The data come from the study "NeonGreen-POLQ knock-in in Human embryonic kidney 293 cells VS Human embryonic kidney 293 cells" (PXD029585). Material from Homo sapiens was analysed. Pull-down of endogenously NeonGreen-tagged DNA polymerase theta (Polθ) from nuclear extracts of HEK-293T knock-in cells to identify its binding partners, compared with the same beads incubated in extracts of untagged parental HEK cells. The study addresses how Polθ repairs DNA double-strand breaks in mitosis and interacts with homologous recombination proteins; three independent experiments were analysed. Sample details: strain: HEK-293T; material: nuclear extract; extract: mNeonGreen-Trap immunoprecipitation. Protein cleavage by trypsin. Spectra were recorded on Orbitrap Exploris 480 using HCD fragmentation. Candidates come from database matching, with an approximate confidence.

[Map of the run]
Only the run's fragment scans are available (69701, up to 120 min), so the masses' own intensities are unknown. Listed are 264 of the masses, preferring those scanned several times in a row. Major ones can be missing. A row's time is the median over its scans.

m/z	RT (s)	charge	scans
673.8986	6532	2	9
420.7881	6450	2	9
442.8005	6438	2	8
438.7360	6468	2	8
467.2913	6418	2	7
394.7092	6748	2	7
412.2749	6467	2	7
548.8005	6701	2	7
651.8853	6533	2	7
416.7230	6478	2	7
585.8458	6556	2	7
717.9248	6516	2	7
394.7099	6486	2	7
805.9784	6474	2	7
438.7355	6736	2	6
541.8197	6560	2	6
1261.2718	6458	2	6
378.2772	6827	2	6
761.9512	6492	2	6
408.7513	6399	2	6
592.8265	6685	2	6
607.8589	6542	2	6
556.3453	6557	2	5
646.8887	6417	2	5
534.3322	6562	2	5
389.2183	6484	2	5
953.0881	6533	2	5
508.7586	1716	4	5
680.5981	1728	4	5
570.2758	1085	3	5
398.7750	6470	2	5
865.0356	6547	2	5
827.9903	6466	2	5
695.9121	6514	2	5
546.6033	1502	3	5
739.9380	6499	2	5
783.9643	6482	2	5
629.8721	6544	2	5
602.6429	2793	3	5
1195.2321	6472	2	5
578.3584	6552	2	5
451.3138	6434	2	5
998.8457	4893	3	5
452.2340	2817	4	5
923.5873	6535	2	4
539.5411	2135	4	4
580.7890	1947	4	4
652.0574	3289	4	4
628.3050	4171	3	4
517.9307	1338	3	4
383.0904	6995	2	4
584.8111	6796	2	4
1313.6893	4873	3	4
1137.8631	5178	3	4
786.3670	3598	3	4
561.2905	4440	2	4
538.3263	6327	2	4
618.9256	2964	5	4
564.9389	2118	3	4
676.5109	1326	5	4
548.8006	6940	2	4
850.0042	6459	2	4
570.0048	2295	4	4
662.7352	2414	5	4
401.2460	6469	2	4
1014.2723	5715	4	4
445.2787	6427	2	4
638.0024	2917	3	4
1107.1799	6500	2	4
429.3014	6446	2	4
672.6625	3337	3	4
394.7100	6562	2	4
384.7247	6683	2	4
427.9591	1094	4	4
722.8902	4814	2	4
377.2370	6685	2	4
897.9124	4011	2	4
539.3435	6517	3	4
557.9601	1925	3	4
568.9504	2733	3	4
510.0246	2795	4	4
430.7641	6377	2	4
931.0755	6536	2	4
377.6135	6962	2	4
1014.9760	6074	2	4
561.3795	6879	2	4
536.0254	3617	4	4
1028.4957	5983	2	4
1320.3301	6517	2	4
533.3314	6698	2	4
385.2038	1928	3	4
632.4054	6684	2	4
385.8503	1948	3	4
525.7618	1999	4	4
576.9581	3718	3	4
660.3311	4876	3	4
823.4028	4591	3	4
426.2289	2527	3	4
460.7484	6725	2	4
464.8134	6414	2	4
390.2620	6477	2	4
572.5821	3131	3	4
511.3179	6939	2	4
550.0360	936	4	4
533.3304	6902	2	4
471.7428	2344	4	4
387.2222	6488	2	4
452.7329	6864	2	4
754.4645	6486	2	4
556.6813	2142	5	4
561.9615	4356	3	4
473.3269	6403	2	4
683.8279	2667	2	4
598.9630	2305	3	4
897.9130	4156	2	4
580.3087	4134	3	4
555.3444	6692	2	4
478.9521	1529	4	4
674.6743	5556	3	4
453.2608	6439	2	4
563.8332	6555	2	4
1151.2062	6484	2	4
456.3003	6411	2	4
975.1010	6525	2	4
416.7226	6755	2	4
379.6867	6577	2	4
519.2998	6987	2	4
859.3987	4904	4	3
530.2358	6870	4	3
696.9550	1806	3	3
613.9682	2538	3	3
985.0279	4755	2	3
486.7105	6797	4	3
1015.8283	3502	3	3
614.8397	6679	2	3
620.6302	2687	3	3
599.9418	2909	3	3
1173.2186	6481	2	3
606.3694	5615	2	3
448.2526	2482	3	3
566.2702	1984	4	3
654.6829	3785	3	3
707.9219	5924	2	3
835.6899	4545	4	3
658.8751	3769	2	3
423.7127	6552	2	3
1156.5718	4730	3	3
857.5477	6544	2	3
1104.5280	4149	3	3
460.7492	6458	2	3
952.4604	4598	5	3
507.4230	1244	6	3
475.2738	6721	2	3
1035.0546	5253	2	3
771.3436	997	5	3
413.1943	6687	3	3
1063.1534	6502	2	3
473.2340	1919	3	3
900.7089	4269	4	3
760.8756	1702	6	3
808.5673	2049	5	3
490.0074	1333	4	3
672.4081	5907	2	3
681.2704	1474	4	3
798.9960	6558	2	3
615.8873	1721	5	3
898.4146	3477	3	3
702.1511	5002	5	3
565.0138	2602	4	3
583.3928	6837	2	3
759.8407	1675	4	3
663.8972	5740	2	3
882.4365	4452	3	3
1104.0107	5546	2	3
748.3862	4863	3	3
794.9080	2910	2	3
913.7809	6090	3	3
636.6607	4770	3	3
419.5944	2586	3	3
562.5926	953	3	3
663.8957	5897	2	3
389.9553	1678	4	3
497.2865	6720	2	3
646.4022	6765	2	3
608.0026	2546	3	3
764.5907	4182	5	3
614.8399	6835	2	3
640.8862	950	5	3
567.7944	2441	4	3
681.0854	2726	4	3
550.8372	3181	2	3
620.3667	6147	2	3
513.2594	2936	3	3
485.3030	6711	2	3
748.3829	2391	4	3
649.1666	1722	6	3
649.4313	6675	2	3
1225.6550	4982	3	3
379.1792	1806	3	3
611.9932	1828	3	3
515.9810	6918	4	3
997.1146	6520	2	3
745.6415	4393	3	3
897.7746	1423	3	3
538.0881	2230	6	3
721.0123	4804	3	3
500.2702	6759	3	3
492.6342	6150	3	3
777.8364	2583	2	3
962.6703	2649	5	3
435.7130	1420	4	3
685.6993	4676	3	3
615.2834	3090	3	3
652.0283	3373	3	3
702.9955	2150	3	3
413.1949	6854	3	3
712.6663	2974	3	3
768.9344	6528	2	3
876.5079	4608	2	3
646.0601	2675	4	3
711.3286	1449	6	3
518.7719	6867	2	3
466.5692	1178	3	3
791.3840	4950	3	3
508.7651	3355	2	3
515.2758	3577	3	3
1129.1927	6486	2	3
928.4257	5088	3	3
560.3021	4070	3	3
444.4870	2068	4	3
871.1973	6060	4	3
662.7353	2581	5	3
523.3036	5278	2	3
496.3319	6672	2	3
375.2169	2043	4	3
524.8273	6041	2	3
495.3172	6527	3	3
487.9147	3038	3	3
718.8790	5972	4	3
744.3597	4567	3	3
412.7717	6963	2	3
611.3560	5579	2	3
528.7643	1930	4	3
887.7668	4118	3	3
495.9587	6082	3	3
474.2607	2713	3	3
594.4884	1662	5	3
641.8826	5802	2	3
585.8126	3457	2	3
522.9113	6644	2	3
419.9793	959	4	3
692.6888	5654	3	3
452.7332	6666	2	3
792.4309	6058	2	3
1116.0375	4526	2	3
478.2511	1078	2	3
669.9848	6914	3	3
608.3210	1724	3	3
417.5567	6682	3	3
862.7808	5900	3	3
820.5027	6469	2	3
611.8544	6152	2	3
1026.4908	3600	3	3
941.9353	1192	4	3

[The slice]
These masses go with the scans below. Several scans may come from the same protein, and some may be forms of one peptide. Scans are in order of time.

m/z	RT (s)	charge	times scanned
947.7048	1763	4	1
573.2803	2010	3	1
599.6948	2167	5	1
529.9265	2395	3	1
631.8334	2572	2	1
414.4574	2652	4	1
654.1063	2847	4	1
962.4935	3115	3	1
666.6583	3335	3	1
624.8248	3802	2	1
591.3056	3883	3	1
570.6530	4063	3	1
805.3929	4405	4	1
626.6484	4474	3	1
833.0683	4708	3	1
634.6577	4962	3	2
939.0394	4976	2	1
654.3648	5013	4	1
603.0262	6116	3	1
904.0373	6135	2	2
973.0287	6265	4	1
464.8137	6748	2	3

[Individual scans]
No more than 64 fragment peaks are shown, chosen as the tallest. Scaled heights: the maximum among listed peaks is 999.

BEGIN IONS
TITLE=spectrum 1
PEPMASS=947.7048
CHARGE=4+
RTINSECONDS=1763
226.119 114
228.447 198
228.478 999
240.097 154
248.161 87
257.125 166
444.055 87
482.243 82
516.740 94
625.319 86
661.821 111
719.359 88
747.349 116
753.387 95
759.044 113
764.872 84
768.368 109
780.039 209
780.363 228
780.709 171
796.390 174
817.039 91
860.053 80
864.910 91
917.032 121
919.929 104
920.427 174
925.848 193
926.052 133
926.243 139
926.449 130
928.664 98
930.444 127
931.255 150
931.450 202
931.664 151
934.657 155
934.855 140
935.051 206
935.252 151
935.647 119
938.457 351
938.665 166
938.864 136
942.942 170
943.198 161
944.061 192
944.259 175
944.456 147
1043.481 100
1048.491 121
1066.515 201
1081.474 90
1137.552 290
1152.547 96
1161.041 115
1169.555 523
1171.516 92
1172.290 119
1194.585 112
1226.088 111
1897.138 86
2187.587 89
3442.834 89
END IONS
ID: IPQGTQQGQQQQQPQQQQHPSQHVM[+15.9949]QYTNAATK [highly likely, 90%]
From: Transcription factor 20 (TCF20, Q9UGU0)
Fragment assignments:
  248.161 y2
  257.125 int(NAA)
  625.319 b6
  747.349 int(PQQQQH)
  753.387 b7
  780.039 y20^3
  796.390 y14^2
  864.910 y15^2
  919.929 y16-H2O^2
  920.427 y16-NH3^2
  938.457 b9
  943.198 precursor-H2O^4
  1043.481 y9
  1048.491 y18-NH3^2
  1066.515 b10
  1137.552 y20-CH4SO^2
  1161.041 y20-NH3^2
  1169.555 y20^2
  1194.585 b11

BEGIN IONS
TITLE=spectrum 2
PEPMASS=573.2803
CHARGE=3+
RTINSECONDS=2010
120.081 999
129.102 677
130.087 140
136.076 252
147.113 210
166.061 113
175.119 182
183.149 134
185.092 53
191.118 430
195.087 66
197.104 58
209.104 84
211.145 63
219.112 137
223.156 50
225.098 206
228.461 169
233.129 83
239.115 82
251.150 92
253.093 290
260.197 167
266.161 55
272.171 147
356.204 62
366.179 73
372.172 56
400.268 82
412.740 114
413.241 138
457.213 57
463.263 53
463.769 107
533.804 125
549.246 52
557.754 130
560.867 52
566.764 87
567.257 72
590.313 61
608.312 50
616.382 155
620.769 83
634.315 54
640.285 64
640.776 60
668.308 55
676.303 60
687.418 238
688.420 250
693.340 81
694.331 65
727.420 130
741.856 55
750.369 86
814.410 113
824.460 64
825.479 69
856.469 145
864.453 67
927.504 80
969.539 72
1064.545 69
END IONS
ID: AFNSYAHLSHSQDIK [almost certain, 99%]
From: Transcription factor 20 (TCF20, Q9UGU0)
Fragment assignments:
  120.081 Imm-F
  129.102 y1-H2O
  130.087 y1-NH3
  136.076 Imm-Y
  147.113 y1
  191.118 a2
  219.112 b2
  260.197 y2
  590.313 y5
  693.340 y12^2
  741.856 y13-NH3^2
  750.369 y13^2
  814.410 y7
  1064.545 y9

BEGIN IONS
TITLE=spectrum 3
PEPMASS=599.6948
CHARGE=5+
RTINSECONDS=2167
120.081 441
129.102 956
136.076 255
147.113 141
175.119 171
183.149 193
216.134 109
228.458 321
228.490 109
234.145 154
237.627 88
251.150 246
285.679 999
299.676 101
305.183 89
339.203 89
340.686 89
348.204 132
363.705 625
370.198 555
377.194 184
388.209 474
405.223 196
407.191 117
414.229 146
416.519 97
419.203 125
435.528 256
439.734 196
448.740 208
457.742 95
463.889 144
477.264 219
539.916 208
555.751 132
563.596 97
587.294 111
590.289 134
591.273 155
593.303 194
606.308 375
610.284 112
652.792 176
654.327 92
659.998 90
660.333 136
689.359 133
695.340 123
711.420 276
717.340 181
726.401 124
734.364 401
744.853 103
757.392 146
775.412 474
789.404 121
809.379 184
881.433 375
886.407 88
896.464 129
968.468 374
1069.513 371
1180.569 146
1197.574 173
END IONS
ID: RYGPPHETDGHGLAEATQSSKPGSVM[+15.9949]LR [highly likely, 90%]
From: Transcription factor 20 (TCF20, Q9UGU0)
Fragment assignments:
  136.076 Imm-Y
  175.119 y1
  237.627 b4^2
  377.194 b3
  388.209 y7^2
  416.519 b11^3
  419.203 b7^2
  435.528 b12^3
  539.916 b15^3
  555.751 b10^2
  563.596 b16^3
  652.792 b12^2
  689.359 y13^2
  744.853 b14^2
  757.392 y7-H2O
  775.412 y7
  789.404 y15^2
  809.379 b15^2
  886.407 b17-H2O^2
Likely co-fragmented peptide: HLHPIQTSFQEATASK [z=3] - y1 147.113, y2 234.145, b2 251.150, y3 305.183, y5 477.264, y6 606.308, b6 726.401, y7 734.364, y8 881.433, y9 968.468, y10 1069.513, y11 1197.574

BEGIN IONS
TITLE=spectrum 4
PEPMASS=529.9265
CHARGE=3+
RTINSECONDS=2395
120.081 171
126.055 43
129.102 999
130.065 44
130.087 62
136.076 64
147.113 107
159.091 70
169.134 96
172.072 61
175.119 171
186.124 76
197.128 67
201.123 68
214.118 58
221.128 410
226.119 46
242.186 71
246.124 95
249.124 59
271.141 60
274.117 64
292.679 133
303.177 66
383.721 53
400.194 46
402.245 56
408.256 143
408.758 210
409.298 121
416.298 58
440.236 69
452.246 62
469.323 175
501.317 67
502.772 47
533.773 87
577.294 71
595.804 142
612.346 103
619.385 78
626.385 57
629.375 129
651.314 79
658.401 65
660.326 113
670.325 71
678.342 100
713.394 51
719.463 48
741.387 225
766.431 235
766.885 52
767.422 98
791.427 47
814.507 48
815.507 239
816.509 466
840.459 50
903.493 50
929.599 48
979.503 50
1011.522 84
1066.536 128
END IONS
ID: TFSWSSTLTHHQR [almost certain, 99%]
From: Zinc finger protein 3 (ZNF3, P17036)
Fragment assignments:
  120.081 Imm-F
  159.091 Imm-W
  175.119 y1
  221.128 a2
  249.124 b2
  303.177 y2
  440.236 y3
  533.773 y9^2
  577.294 y4
  660.326 y5-H2O
  670.325 y11^2
  678.342 y5
  791.427 y6
  979.503 y8
  1066.536 y9

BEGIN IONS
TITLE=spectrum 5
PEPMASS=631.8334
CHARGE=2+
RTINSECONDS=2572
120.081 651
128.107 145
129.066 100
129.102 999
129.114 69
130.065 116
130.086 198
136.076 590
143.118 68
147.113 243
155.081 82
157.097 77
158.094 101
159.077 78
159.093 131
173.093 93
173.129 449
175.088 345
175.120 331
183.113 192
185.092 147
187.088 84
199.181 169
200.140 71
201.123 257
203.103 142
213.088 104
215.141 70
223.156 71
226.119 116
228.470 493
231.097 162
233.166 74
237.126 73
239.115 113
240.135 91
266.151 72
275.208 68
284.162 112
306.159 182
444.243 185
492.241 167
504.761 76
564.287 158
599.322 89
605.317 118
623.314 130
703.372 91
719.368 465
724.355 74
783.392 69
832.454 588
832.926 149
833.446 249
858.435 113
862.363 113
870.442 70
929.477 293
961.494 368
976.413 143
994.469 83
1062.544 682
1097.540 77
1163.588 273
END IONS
ID: VTTELNIREST [almost certain, 98%]
From: Zinc finger protein 3 (ZNF3, P17036)
Fragment assignments:
  129.114 Imm-R
  173.129 a2
  183.113 b2-H2O
  201.123 b2
  284.162 b3-H2O
  492.241 y4
  623.314 precursor-NH3^2
  719.368 y6
  832.454 y7
  961.494 y8
  1062.544 y9
  1163.588 y10

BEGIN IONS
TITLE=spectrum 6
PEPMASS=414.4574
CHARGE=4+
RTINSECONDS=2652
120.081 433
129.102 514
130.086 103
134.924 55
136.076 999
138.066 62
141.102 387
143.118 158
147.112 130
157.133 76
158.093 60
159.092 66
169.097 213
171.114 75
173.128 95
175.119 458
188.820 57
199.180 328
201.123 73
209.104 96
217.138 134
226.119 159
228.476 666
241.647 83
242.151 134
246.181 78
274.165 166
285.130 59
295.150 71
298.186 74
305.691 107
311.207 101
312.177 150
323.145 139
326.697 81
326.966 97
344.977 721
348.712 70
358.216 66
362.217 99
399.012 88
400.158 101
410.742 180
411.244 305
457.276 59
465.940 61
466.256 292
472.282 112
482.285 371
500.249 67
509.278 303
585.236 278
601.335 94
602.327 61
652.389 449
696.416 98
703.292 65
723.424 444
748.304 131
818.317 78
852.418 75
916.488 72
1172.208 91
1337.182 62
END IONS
ID: NAHFDYSPAGLAVHR [almost certain, 99%]
From: Headcase protein homolog (HECA, Q9UBI9)
Fragment assignments:
  120.081 Imm-F
  136.076 Imm-Y
  141.102 int(PA-CO)
  143.118 int(GL-CO)
  158.093 a2
  169.097 int(PA)
  171.114 int(GL)
  175.119 y1
  209.104 int(AH)
  226.119 int(PAG)
  241.647 y4^2
  242.151 int(AGL)
  274.165 y8^3
  295.150 a3
  298.186 y5^2
  312.177 y2
  323.145 b3
  326.697 y6^2
  362.217 y7^2
  400.158 int(HFD)
  410.742 y8^2
  411.244 y3
  482.285 y4
  585.236 b5
  652.389 y6
  723.424 y7
  748.304 b6
  818.317 b7-NH3

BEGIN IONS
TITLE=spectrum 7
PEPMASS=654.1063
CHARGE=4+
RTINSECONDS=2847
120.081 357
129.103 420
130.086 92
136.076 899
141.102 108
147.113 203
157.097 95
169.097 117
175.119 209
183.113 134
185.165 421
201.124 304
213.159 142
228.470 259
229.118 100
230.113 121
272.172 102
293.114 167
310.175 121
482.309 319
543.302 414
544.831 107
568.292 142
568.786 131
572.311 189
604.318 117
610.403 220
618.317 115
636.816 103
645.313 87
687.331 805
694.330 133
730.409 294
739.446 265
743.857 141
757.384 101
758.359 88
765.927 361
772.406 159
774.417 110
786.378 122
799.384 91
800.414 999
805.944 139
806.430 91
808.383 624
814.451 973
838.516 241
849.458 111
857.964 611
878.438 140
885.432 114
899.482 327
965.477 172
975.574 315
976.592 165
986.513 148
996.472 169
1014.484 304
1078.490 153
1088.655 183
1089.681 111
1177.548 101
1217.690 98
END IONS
ID: KGEVASDLVSPANQELHVEKPLPR [almost certain, 99%]
From: Transcription factor 20 (TCF20, Q9UGU0)
Fragment assignments:
  169.097 b2-NH3
  175.119 y1
  185.165 int(LV-CO)
  201.124 int(EV-CO)
  213.159 int(LV)
  229.118 int(EV)
  272.172 y2
  482.309 y4
  543.302 y14^3
  544.831 y9^2
  572.311 b6
  610.403 y5
  687.331 b7
  730.409 y12^2
  739.446 y6
  765.927 y13^2
  800.414 b8
  805.944 y14-NH3^2
  814.451 y14^2
  838.516 y7
  849.458 y15-NH3^2
  857.964 y15^2
  899.482 b9
  975.574 y8
  986.513 b10
  1088.655 y9
  1217.690 y10

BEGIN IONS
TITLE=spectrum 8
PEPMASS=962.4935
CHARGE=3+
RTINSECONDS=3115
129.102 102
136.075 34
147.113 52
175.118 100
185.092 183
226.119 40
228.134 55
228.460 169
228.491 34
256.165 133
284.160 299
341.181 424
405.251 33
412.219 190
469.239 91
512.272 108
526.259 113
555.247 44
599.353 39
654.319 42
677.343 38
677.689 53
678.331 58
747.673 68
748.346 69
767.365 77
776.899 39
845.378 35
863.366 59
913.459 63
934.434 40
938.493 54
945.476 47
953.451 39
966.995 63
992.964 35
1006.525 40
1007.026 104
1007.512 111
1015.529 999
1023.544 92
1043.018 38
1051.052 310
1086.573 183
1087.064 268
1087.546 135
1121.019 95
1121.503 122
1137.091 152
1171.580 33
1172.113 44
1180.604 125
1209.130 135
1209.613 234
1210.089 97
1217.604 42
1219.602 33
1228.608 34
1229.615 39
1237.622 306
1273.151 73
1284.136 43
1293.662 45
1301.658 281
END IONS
ID: [+42.0106]-AAVGAGGSTAAPGPGAVSAGALEPGTASAAHRR [highly likely, 90%]
From: UDP-galactose translocator (SLC35A2, P78381)
Fragment assignments:
  175.118 y1
  185.092 b2
  226.119 int(APG)
  228.134 int(AVG)
  256.165 a3
  284.160 b3
  341.181 b4
  412.219 b5
  469.239 b6
  512.272 y10^2
  526.259 b7
  767.365 b10-H2O
  938.493 y20^2
  966.995 y21^2
  1006.525 y10-NH3
  1007.026 y22-NH3^2
  1015.529 y22^2
  1023.544 y10
  1051.052 y23^2
  1086.573 y24^2
  1137.091 y25^2
  1180.604 y26^2
  1209.130 y27^2
  1217.604 b16-H2O
  1228.608 y28-H2O^2
  1237.622 y28^2
  1273.151 y29^2
  1301.658 y30^2

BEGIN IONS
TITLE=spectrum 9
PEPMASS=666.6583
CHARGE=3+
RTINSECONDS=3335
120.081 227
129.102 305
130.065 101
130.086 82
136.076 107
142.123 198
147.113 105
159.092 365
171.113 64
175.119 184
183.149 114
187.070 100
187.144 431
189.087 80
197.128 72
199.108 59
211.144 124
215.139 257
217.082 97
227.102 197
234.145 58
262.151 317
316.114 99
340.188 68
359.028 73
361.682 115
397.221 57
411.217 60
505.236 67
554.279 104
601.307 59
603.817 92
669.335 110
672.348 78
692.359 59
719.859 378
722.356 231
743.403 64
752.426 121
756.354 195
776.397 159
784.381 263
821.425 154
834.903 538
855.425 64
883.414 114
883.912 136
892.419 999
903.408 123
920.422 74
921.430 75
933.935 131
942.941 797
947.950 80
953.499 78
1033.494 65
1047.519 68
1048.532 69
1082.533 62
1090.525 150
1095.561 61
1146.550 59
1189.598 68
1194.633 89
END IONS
ID: ITDTETMVGIRFENESR [almost certain, 99%]
From: Sentrin-specific protease 2 (SENP2, Q9HC62)
Fragment assignments:
  120.081 Imm-F
  171.113 int(GI)
  175.119 y1
  187.144 a2
  189.087 int(TD-CO)
  197.128 b2-H2O
  215.139 b2
  217.082 int(TD)
  262.151 y2
  505.236 y4
  554.279 y9^2
  603.817 y10^2
  669.335 y11^2
  719.859 y12^2
  784.381 y13^2
  834.903 y14^2
  883.414 y15-H2O^2
  883.912 y15-NH3^2
  892.419 y15^2
  920.422 y7-NH3
  921.430 y7-NH3 isotope
  933.935 y16-H2O^2
  942.941 y16^2
  1090.525 y9-NH3
  1189.598 y10-NH3

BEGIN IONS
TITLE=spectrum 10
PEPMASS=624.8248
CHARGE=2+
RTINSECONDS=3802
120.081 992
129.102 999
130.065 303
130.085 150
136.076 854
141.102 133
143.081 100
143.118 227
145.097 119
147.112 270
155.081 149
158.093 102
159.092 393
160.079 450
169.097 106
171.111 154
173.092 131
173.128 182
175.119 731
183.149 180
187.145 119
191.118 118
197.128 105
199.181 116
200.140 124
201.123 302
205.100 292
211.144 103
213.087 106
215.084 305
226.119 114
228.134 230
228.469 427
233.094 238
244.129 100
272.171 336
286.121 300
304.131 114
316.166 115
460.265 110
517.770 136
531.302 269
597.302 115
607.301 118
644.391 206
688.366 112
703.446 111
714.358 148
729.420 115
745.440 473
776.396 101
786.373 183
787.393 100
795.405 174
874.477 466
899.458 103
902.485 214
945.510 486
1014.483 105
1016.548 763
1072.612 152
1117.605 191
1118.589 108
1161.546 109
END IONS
ID: MTAAETIAWVR [almost certain, 99%]
From: Dual specificity protein phosphatase CDC14B (CDC14B, O60729) (or a close relative)
Fragment assignments:
  158.093 y1-NH3
  159.092 Imm-W
  175.119 y1
  205.100 a2
  215.084 b2-H2O
  226.119 int(TAA-H2O)
  233.094 b2
  244.129 int(TAA)
  286.121 b3-H2O
  304.131 b3
  460.265 y3
  531.302 y4
  644.391 y5
  745.440 y6
  874.477 y7
  945.510 y8
  1016.548 y9
  1117.605 y10

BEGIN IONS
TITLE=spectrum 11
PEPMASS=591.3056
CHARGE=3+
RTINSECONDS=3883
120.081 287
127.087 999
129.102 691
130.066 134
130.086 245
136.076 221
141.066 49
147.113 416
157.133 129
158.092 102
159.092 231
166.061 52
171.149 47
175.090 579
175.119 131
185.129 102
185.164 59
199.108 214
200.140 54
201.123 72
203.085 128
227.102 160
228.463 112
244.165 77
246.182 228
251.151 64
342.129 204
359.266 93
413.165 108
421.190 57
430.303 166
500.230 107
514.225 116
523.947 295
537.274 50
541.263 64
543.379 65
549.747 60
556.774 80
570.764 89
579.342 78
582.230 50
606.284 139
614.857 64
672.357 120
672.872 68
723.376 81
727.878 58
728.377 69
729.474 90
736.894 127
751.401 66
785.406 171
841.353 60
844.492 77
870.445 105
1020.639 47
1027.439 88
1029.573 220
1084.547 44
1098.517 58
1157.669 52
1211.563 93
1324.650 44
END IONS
ID: AMPEDAKGQDWIALVK [almost certain, 99%]
From: Isoform 2 of PHD finger protein 20-like protein 1 (PHF20L1, A8MW92-2)
Fragment assignments:
  129.102 y1-H2O
  130.086 y1-NH3
  147.113 y1
  159.092 Imm-W
  175.090 a2
  203.085 b2
  246.182 y2
  342.129 int(PED)
  359.266 y3
  413.165 int(PEDA)
  430.303 y4
  523.947 y14^3
  541.263 int(PEDAK)
  579.342 y10^2
  614.857 y11^2
  728.377 y13-NH3^2
  736.894 y13^2
  844.492 y7
  1029.573 y9
  1157.669 y10

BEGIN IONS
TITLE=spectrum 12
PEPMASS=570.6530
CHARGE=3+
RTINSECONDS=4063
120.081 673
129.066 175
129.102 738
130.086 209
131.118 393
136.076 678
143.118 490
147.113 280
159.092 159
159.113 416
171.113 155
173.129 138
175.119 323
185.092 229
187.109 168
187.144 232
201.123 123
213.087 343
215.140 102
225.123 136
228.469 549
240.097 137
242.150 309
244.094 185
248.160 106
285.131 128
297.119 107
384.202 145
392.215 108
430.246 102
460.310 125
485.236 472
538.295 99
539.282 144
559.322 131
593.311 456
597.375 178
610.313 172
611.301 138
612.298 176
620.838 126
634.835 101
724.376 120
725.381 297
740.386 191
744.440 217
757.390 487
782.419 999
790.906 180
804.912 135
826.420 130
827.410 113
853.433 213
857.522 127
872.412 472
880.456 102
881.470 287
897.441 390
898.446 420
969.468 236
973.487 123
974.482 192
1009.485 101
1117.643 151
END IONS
ID: KGLMYPYIFHVLTK [almost certain, 99%]
From: Constitutive coactivator of PPAR-gamma-like protein 1 (FAM120A, Q9NZB2)
Fragment assignments:
  120.081 Imm-F
  129.102 y1-H2O
  130.086 y1-NH3
  136.076 Imm-Y
  147.113 y1
  248.160 y2
  384.202 int(FHV)
  430.246 b4
  460.310 y4
  559.322 y9^2
  593.311 b5
  597.375 y5
  744.440 y6
  782.419 b13^2
  853.433 b7
  857.522 y7
  1117.643 y9

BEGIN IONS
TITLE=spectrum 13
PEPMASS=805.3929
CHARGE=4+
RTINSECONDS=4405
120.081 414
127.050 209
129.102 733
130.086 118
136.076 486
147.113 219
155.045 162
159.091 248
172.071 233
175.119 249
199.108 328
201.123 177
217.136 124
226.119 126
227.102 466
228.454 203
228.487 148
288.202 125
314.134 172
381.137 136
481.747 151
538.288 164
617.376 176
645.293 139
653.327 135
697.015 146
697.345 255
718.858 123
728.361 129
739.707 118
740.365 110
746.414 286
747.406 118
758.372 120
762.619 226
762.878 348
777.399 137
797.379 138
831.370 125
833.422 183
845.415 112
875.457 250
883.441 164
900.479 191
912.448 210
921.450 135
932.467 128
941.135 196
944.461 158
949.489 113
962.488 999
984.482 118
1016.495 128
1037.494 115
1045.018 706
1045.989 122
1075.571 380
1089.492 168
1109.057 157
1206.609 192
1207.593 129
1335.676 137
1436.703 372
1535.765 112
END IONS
ID: GNPESSLMWKPQEQAVTEMISEESGKGLR [almost certain, 99%]
From: Sentrin-specific protease 2 (SENP2, Q9HC62)
Fragment assignments:
  155.045 b2-NH3
  159.091 Imm-W
  172.071 b2
  175.119 y1
  199.108 int(PE-CO)
  201.123 int(SL)
  226.119 int(PQ)
  227.102 int(PE)
  288.202 y2
  314.134 int(PES)
  381.137 b4-NH3
  481.747 y9^2
  538.288 y10^2
  617.376 y6
  645.293 int(PESSLM)
  653.327 int(PQEQAV)
  697.015 y19^3
  697.345 y19^3 isotope
  718.858 y13^2
  739.707 y20^3
  746.414 y7
  762.619 y27^4
  845.415 y22^3
  875.457 y8
  932.467 y17^2
  941.135 y25^3
  962.488 y9
  1016.495 y27^3
  1045.018 y19^2
  1075.571 y10
  1109.057 y20^2
  1206.609 y11
  1335.676 y12
  1436.703 y13
  1535.765 y14

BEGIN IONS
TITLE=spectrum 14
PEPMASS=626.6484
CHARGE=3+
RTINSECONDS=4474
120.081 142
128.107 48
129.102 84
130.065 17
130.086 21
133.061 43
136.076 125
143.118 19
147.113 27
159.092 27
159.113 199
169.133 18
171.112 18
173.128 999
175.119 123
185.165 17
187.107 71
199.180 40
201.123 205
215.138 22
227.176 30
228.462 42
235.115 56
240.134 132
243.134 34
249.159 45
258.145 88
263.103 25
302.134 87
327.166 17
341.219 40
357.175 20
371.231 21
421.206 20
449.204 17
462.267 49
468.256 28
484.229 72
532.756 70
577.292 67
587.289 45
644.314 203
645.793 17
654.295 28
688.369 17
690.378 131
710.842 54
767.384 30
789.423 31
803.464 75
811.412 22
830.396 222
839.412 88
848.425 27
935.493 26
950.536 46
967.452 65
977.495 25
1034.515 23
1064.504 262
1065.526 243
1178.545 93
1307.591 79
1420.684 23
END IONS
ID: SIGSLLENPHWGPWER [almost certain, 99%]
From: Transcription factor 20 (TCF20, Q9UGU0)
Fragment assignments:
  143.118 int(IG-CO)
  159.092 Imm-W
  171.112 int(IG)
  173.128 a2
  175.119 y1
  199.180 int(LL-CO)
  201.123 b2
  215.138 int(LE-CO)
  227.176 int(LL)
  240.134 b3-H2O
  243.134 int(LE)
  258.145 b3
  327.166 b4-H2O
  357.175 int(LEN)
  371.231 int(IGSL)
  484.229 y7^2
  532.756 y8^2
  587.289 y4
  644.314 y5
  654.295 y10^2
  710.842 y11^2
  767.384 y12^2
  830.396 y6
  839.412 y14^2
  967.452 y7
  1064.504 y8
  1178.545 y9
  1307.591 y10
  1420.684 y11

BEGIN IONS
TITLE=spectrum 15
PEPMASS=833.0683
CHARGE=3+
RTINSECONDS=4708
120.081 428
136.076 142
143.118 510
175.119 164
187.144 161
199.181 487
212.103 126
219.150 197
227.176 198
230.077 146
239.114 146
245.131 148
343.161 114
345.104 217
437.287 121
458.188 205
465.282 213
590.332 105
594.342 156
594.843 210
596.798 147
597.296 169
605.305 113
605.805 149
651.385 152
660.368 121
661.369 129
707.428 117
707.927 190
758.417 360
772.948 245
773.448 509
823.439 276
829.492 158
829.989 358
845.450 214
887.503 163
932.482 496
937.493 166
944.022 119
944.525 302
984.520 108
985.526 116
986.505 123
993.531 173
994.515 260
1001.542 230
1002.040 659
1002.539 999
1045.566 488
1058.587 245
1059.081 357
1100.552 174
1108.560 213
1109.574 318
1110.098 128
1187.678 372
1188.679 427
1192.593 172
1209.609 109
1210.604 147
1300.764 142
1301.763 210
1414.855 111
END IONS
ID: none found

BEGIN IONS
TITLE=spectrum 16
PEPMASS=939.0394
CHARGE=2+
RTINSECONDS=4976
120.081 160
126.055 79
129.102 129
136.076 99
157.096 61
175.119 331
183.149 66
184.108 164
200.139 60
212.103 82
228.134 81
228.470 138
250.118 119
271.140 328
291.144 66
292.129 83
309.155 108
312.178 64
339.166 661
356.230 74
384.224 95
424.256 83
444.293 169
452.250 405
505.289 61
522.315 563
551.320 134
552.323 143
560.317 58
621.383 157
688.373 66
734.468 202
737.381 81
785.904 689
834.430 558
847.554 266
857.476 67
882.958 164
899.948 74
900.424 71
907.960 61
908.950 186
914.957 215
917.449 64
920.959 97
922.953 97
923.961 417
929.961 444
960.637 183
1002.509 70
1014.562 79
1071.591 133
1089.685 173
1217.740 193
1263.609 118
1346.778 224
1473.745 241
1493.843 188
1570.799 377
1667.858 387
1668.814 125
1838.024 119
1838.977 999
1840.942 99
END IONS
ID: GVNLFEQEIILVPIHR [almost certain, 99%]
From: Sentrin-specific protease 2 (SENP2, Q9HC62)
Fragment assignments:
  120.081 Imm-F
  129.102 a2
  157.096 b2
  175.119 y1
  271.140 b3
  312.178 y2
  356.230 a4
  384.224 b4
  505.289 y4-NH3
  522.315 y4
  621.383 y5
  734.468 y6
  847.554 y7
  960.637 y8
  1089.685 y9
  1217.740 y10
  1346.778 y11
  1493.843 y12
Likely co-fragmented peptide: NPPPPINFQEWDGLVR [z=2] - b2 212.103, b3 309.155, y4 444.293, y10 1263.609, y12 1473.745, y13 1570.799, y14 1667.858

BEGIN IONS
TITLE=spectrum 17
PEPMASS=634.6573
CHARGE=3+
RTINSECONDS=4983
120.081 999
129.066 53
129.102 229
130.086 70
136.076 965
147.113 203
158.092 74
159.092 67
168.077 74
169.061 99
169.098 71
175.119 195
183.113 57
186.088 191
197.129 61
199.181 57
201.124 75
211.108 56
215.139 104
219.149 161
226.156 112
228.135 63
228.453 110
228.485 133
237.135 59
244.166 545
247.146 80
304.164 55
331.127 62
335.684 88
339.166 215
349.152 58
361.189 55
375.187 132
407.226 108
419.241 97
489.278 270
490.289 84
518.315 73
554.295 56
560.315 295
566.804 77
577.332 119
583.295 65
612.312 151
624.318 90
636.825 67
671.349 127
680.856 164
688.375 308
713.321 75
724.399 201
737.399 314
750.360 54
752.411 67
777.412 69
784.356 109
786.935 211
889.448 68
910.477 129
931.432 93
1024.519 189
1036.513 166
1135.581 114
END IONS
ID: QGYPALHVFSTFFYPK [almost certain, 99%]
From: Sentrin-specific protease 2 (SENP2, Q9HC62)
Fragment assignments:
  120.081 Imm-F
  129.102 y1-H2O
  130.086 y1-NH3
  136.076 Imm-Y
  147.113 y1
  158.092 a2
  168.077 b2-H2O
  169.061 b2-NH3
  169.098 int(PA)
  186.088 b2
  219.149 int(VF-CO)
  226.156 y2-H2O
  237.135 int(HV)
  244.166 y2
  247.146 int(VF)
  349.152 b3
  375.187 b7-H2O^2
  407.226 y3
  419.241 int(PALH)
  554.295 y4
  612.312 b6-H2O
  636.825 y10^2
  750.360 b7-NH3
  777.412 y13^2
  889.448 y7
  1036.513 y8
  1135.581 y9

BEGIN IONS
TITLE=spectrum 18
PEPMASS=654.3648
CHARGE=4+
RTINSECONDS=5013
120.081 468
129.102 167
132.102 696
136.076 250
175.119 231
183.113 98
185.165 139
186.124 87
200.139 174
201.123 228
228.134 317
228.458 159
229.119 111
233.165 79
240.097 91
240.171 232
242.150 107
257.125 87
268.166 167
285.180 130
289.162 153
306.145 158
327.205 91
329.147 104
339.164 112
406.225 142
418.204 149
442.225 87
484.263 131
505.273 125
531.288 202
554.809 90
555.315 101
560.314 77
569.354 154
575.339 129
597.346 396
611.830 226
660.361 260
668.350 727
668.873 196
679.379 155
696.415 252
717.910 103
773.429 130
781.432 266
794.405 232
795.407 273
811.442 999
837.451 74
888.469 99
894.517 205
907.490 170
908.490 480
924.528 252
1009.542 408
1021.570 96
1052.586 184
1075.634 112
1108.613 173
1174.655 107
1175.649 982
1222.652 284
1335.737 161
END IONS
ID: GGRVNIVDLQQVINVDLIHIENR [almost certain, 99%]
From: E3 UFM1-protein ligase 1 (UFL1, O94874)
Fragment assignments:
  175.119 y1
  200.139 int(NI-CO)
  201.123 int(DL-CO)
  228.134 int(NI)
  229.119 int(DL)
  242.150 int(LQ)
  257.125 int(QQ)
  289.162 y2
  327.205 int(VNI)
  329.147 int(NVD)
  406.225 b8^2
  418.204 y3
  484.263 b5
  505.273 y8^2
  531.288 y4
  554.809 y9^2
  555.315 y9^2 isotope
  569.354 a6
  597.346 b6
  611.830 y10^2
  668.350 y5
  696.415 b7
  717.910 y12^2
  773.429 y13-NH3^2
  781.432 y6
  811.442 b8
  837.451 y14-NH3^2
  894.517 y7
  924.528 b9
  1009.542 y8
  1052.586 b10
  1108.613 y9
  1222.652 y10
  1335.737 y11

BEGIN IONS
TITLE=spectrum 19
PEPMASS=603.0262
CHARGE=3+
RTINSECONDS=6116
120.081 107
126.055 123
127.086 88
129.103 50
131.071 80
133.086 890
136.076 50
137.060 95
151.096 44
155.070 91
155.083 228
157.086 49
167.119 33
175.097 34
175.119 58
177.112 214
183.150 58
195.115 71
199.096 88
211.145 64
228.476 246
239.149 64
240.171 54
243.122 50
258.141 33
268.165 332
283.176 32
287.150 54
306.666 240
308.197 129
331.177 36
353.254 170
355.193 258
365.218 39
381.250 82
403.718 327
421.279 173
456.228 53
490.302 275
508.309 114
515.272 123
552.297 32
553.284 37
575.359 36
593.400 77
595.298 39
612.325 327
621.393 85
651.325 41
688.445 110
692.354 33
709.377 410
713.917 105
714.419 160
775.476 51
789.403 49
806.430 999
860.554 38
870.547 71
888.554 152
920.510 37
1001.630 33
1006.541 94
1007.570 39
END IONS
ID: GPLIPPLLSLPPPPWGR [almost certain, 99%]
From: Isoform 2 of Proline-rich protein 3 (PRR3, P79522-2) (or a close relative)
Fragment assignments:
  127.086 a2
  155.083 b2
  167.119 int(PP-CO)
  175.119 y1
  183.150 int(PL-CO)
  195.115 int(PP)
  211.145 int(PL)
  240.171 a3
  258.141 y4^2
  268.165 b3
  306.666 y5^2
  308.197 int(IPP)
  353.254 a4
  355.193 y6^2
  381.250 b4
  403.718 y7^2
  421.279 int(PLIP)
  508.309 int(PPLLS)
  515.272 y4
  575.359 b6
  595.298 y5-NH3
  612.325 y5
  621.393 int(PPLLSL)
  688.445 b7
  692.354 y6-NH3
  709.377 y6
  713.917 y13^2
  714.419 y13^2 isotope
  789.403 y7-NH3
  806.430 y7
  860.554 a9
  870.547 b9-H2O
  888.554 b9
  1001.630 b10
  1006.541 y9

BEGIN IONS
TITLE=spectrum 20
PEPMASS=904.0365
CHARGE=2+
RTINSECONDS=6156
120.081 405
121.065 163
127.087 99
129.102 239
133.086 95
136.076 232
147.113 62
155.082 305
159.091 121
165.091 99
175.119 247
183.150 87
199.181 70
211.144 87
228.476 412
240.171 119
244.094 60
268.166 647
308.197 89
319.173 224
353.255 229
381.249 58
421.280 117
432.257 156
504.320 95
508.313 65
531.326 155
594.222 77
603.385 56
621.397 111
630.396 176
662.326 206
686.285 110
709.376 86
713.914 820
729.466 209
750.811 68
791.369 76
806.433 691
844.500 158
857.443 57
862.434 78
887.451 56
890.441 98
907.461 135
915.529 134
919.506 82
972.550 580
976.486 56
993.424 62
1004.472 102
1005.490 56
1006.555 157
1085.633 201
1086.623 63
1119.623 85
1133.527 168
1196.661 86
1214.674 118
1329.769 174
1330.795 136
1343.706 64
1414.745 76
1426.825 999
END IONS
Same neutral mass as scan 19, at another charge. The peaks in common include that scan's b2, b3, b4, y1, y6, y7, y9 and y13^2.
ID: GPLIPPLLSLPPPPWGR [almost certain, 99%]
From: Isoform 2 of Proline-rich protein 3 (PRR3, P79522-2) (or a close relative)
Fragment assignments:
  127.087 a2
  155.082 b2
  159.091 Imm-W
  175.119 y1
  183.150 int(PL-CO)
  211.144 int(PL)
  240.171 a3
  268.166 b3
  308.197 int(IPP)
  353.255 a4
  381.249 b4
  421.280 int(PLIP)
  508.313 int(PPLLS)
  621.397 int(PPLLSL)
  709.376 y6
  713.914 y13^2
  806.433 y7
  919.506 y8
  1006.555 y9
  1119.623 y10
  1329.769 y12
  1426.825 y13

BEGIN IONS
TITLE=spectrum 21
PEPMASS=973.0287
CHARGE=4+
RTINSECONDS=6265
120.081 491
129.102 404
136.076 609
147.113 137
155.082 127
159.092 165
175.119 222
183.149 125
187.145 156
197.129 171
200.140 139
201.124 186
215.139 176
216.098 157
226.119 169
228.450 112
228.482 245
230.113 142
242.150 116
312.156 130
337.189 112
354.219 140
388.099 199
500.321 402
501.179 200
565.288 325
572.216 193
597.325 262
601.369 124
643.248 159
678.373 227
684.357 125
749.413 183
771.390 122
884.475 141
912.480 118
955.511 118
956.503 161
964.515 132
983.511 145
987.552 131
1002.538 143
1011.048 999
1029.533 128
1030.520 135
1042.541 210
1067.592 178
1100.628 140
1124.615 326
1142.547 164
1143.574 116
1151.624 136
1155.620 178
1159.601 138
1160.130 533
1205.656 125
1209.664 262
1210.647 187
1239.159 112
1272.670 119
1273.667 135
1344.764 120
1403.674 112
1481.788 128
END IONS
ID: LTDPGLSSLSALSTQVANLPNTVQHMLLSDALTPQKK [almost certain, 99%]
From: Transcription factor 20 (TCF20, Q9UGU0)
Fragment assignments:
  129.102 y1-H2O
  147.113 y1
  155.082 int(PG)
  187.145 a2
  197.129 b2-H2O
  201.124 y5^3
  215.139 b2
  216.098 int(NT)
  226.119 int(PQ)
  230.113 int(TQ)
  242.150 y4-NH3^2
  312.156 b3-H2O
  500.321 y4
  597.325 b6
  601.369 y5
  684.357 b7
  771.390 b8
  884.475 b9
  987.552 y9
  1002.538 y28^3
  1011.048 y18^2
  1042.541 b11
  1067.592 y19^2
  1100.628 y10
  1124.615 y20^2
  1151.624 y21-NH3^2
  1155.620 b12
  1160.130 y21^2
  1209.664 y22^2
  1344.764 y12

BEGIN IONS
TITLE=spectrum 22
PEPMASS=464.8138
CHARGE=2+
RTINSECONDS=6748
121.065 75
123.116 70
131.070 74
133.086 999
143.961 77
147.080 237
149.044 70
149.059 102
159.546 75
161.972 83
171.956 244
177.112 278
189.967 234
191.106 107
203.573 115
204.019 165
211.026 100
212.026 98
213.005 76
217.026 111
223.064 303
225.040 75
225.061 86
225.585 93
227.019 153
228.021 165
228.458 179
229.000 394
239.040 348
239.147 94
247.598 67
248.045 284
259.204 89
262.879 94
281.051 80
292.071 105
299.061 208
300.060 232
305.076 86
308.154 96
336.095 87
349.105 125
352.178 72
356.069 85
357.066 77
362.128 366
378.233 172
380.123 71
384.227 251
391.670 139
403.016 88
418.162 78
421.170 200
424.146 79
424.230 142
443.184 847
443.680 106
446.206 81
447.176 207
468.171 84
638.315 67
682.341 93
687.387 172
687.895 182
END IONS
ID: no reliable match

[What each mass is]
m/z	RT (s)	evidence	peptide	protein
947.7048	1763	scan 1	IPQGTQQGQQQQQPQQQQHPSQHVM[+15.9949]QYTNAATK	TCF20
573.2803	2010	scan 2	AFNSYAHLSHSQDIK	TCF20
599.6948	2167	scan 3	RYGPPHETDGHGLAEATQSSKPGSVM[+15.9949]LR	TCF20
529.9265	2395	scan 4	TFSWSSTLTHHQR	ZNF3
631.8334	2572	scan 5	VTTELNIREST	ZNF3
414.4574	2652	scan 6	NAHFDYSPAGLAVHR	HECA
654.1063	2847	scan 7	KGEVASDLVSPANQELHVEKPLPR	TCF20
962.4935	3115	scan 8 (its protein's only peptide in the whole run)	[+42.0106]-AAVGAGGSTAAPGPGAVSAGALEPGTASAAHRR	SLC35A2 (rests on one peptide)
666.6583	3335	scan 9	ITDTETMVGIRFENESR	SENP2
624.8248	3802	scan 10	MTAAETIAWVR	CDC14B (or a close relative)
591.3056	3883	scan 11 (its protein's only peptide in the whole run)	AMPEDAKGQDWIALVK	PHF20L1 (rests on one peptide)
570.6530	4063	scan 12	KGLMYPYIFHVLTK	FAM120A
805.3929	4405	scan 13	GNPESSLMWKPQEQAVTEMISEESGKGLR	SENP2
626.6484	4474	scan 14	SIGSLLENPHWGPWER	TCF20
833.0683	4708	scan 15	unknown	-
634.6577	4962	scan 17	QGYPALHVFSTFFYPK	SENP2
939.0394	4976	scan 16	GVNLFEQEIILVPIHR	SENP2
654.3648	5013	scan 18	GGRVNIVDLQQVINVDLIHIENR	UFL1
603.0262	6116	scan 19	GPLIPPLLSLPPPPWGR	PRR3 (or a close relative)
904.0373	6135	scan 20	GPLIPPLLSLPPPPWGR	PRR3 (or a close relative)
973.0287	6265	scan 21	LTDPGLSSLSALSTQVANLPNTVQHMLLSDALTPQKK	TCF20
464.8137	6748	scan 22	unknown	-

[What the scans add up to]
- Scans 1, 2, 3, 7, 14 and 21: 6 peptides of Transcription factor 20 (TCF20, Q9UGU0). These scans cover residues 305-337, 448-484, 807-822, 1211-1238, 1295-1309 and 1409-1432 of its 1960 residues.
- Scans 4 and 5: 2 peptides of Zinc finger protein 3 (ZNF3, P17036). These scans cover residues 292-304 and 436-446 of its 446 residues.
- Scans 9, 13, 16 and 17: 4 peptides of Sentrin-specific protease 2 (SENP2, Q9HC62). These scans cover residues 170-198, 296-312, 430-445 and 460-475 of its 589 residues.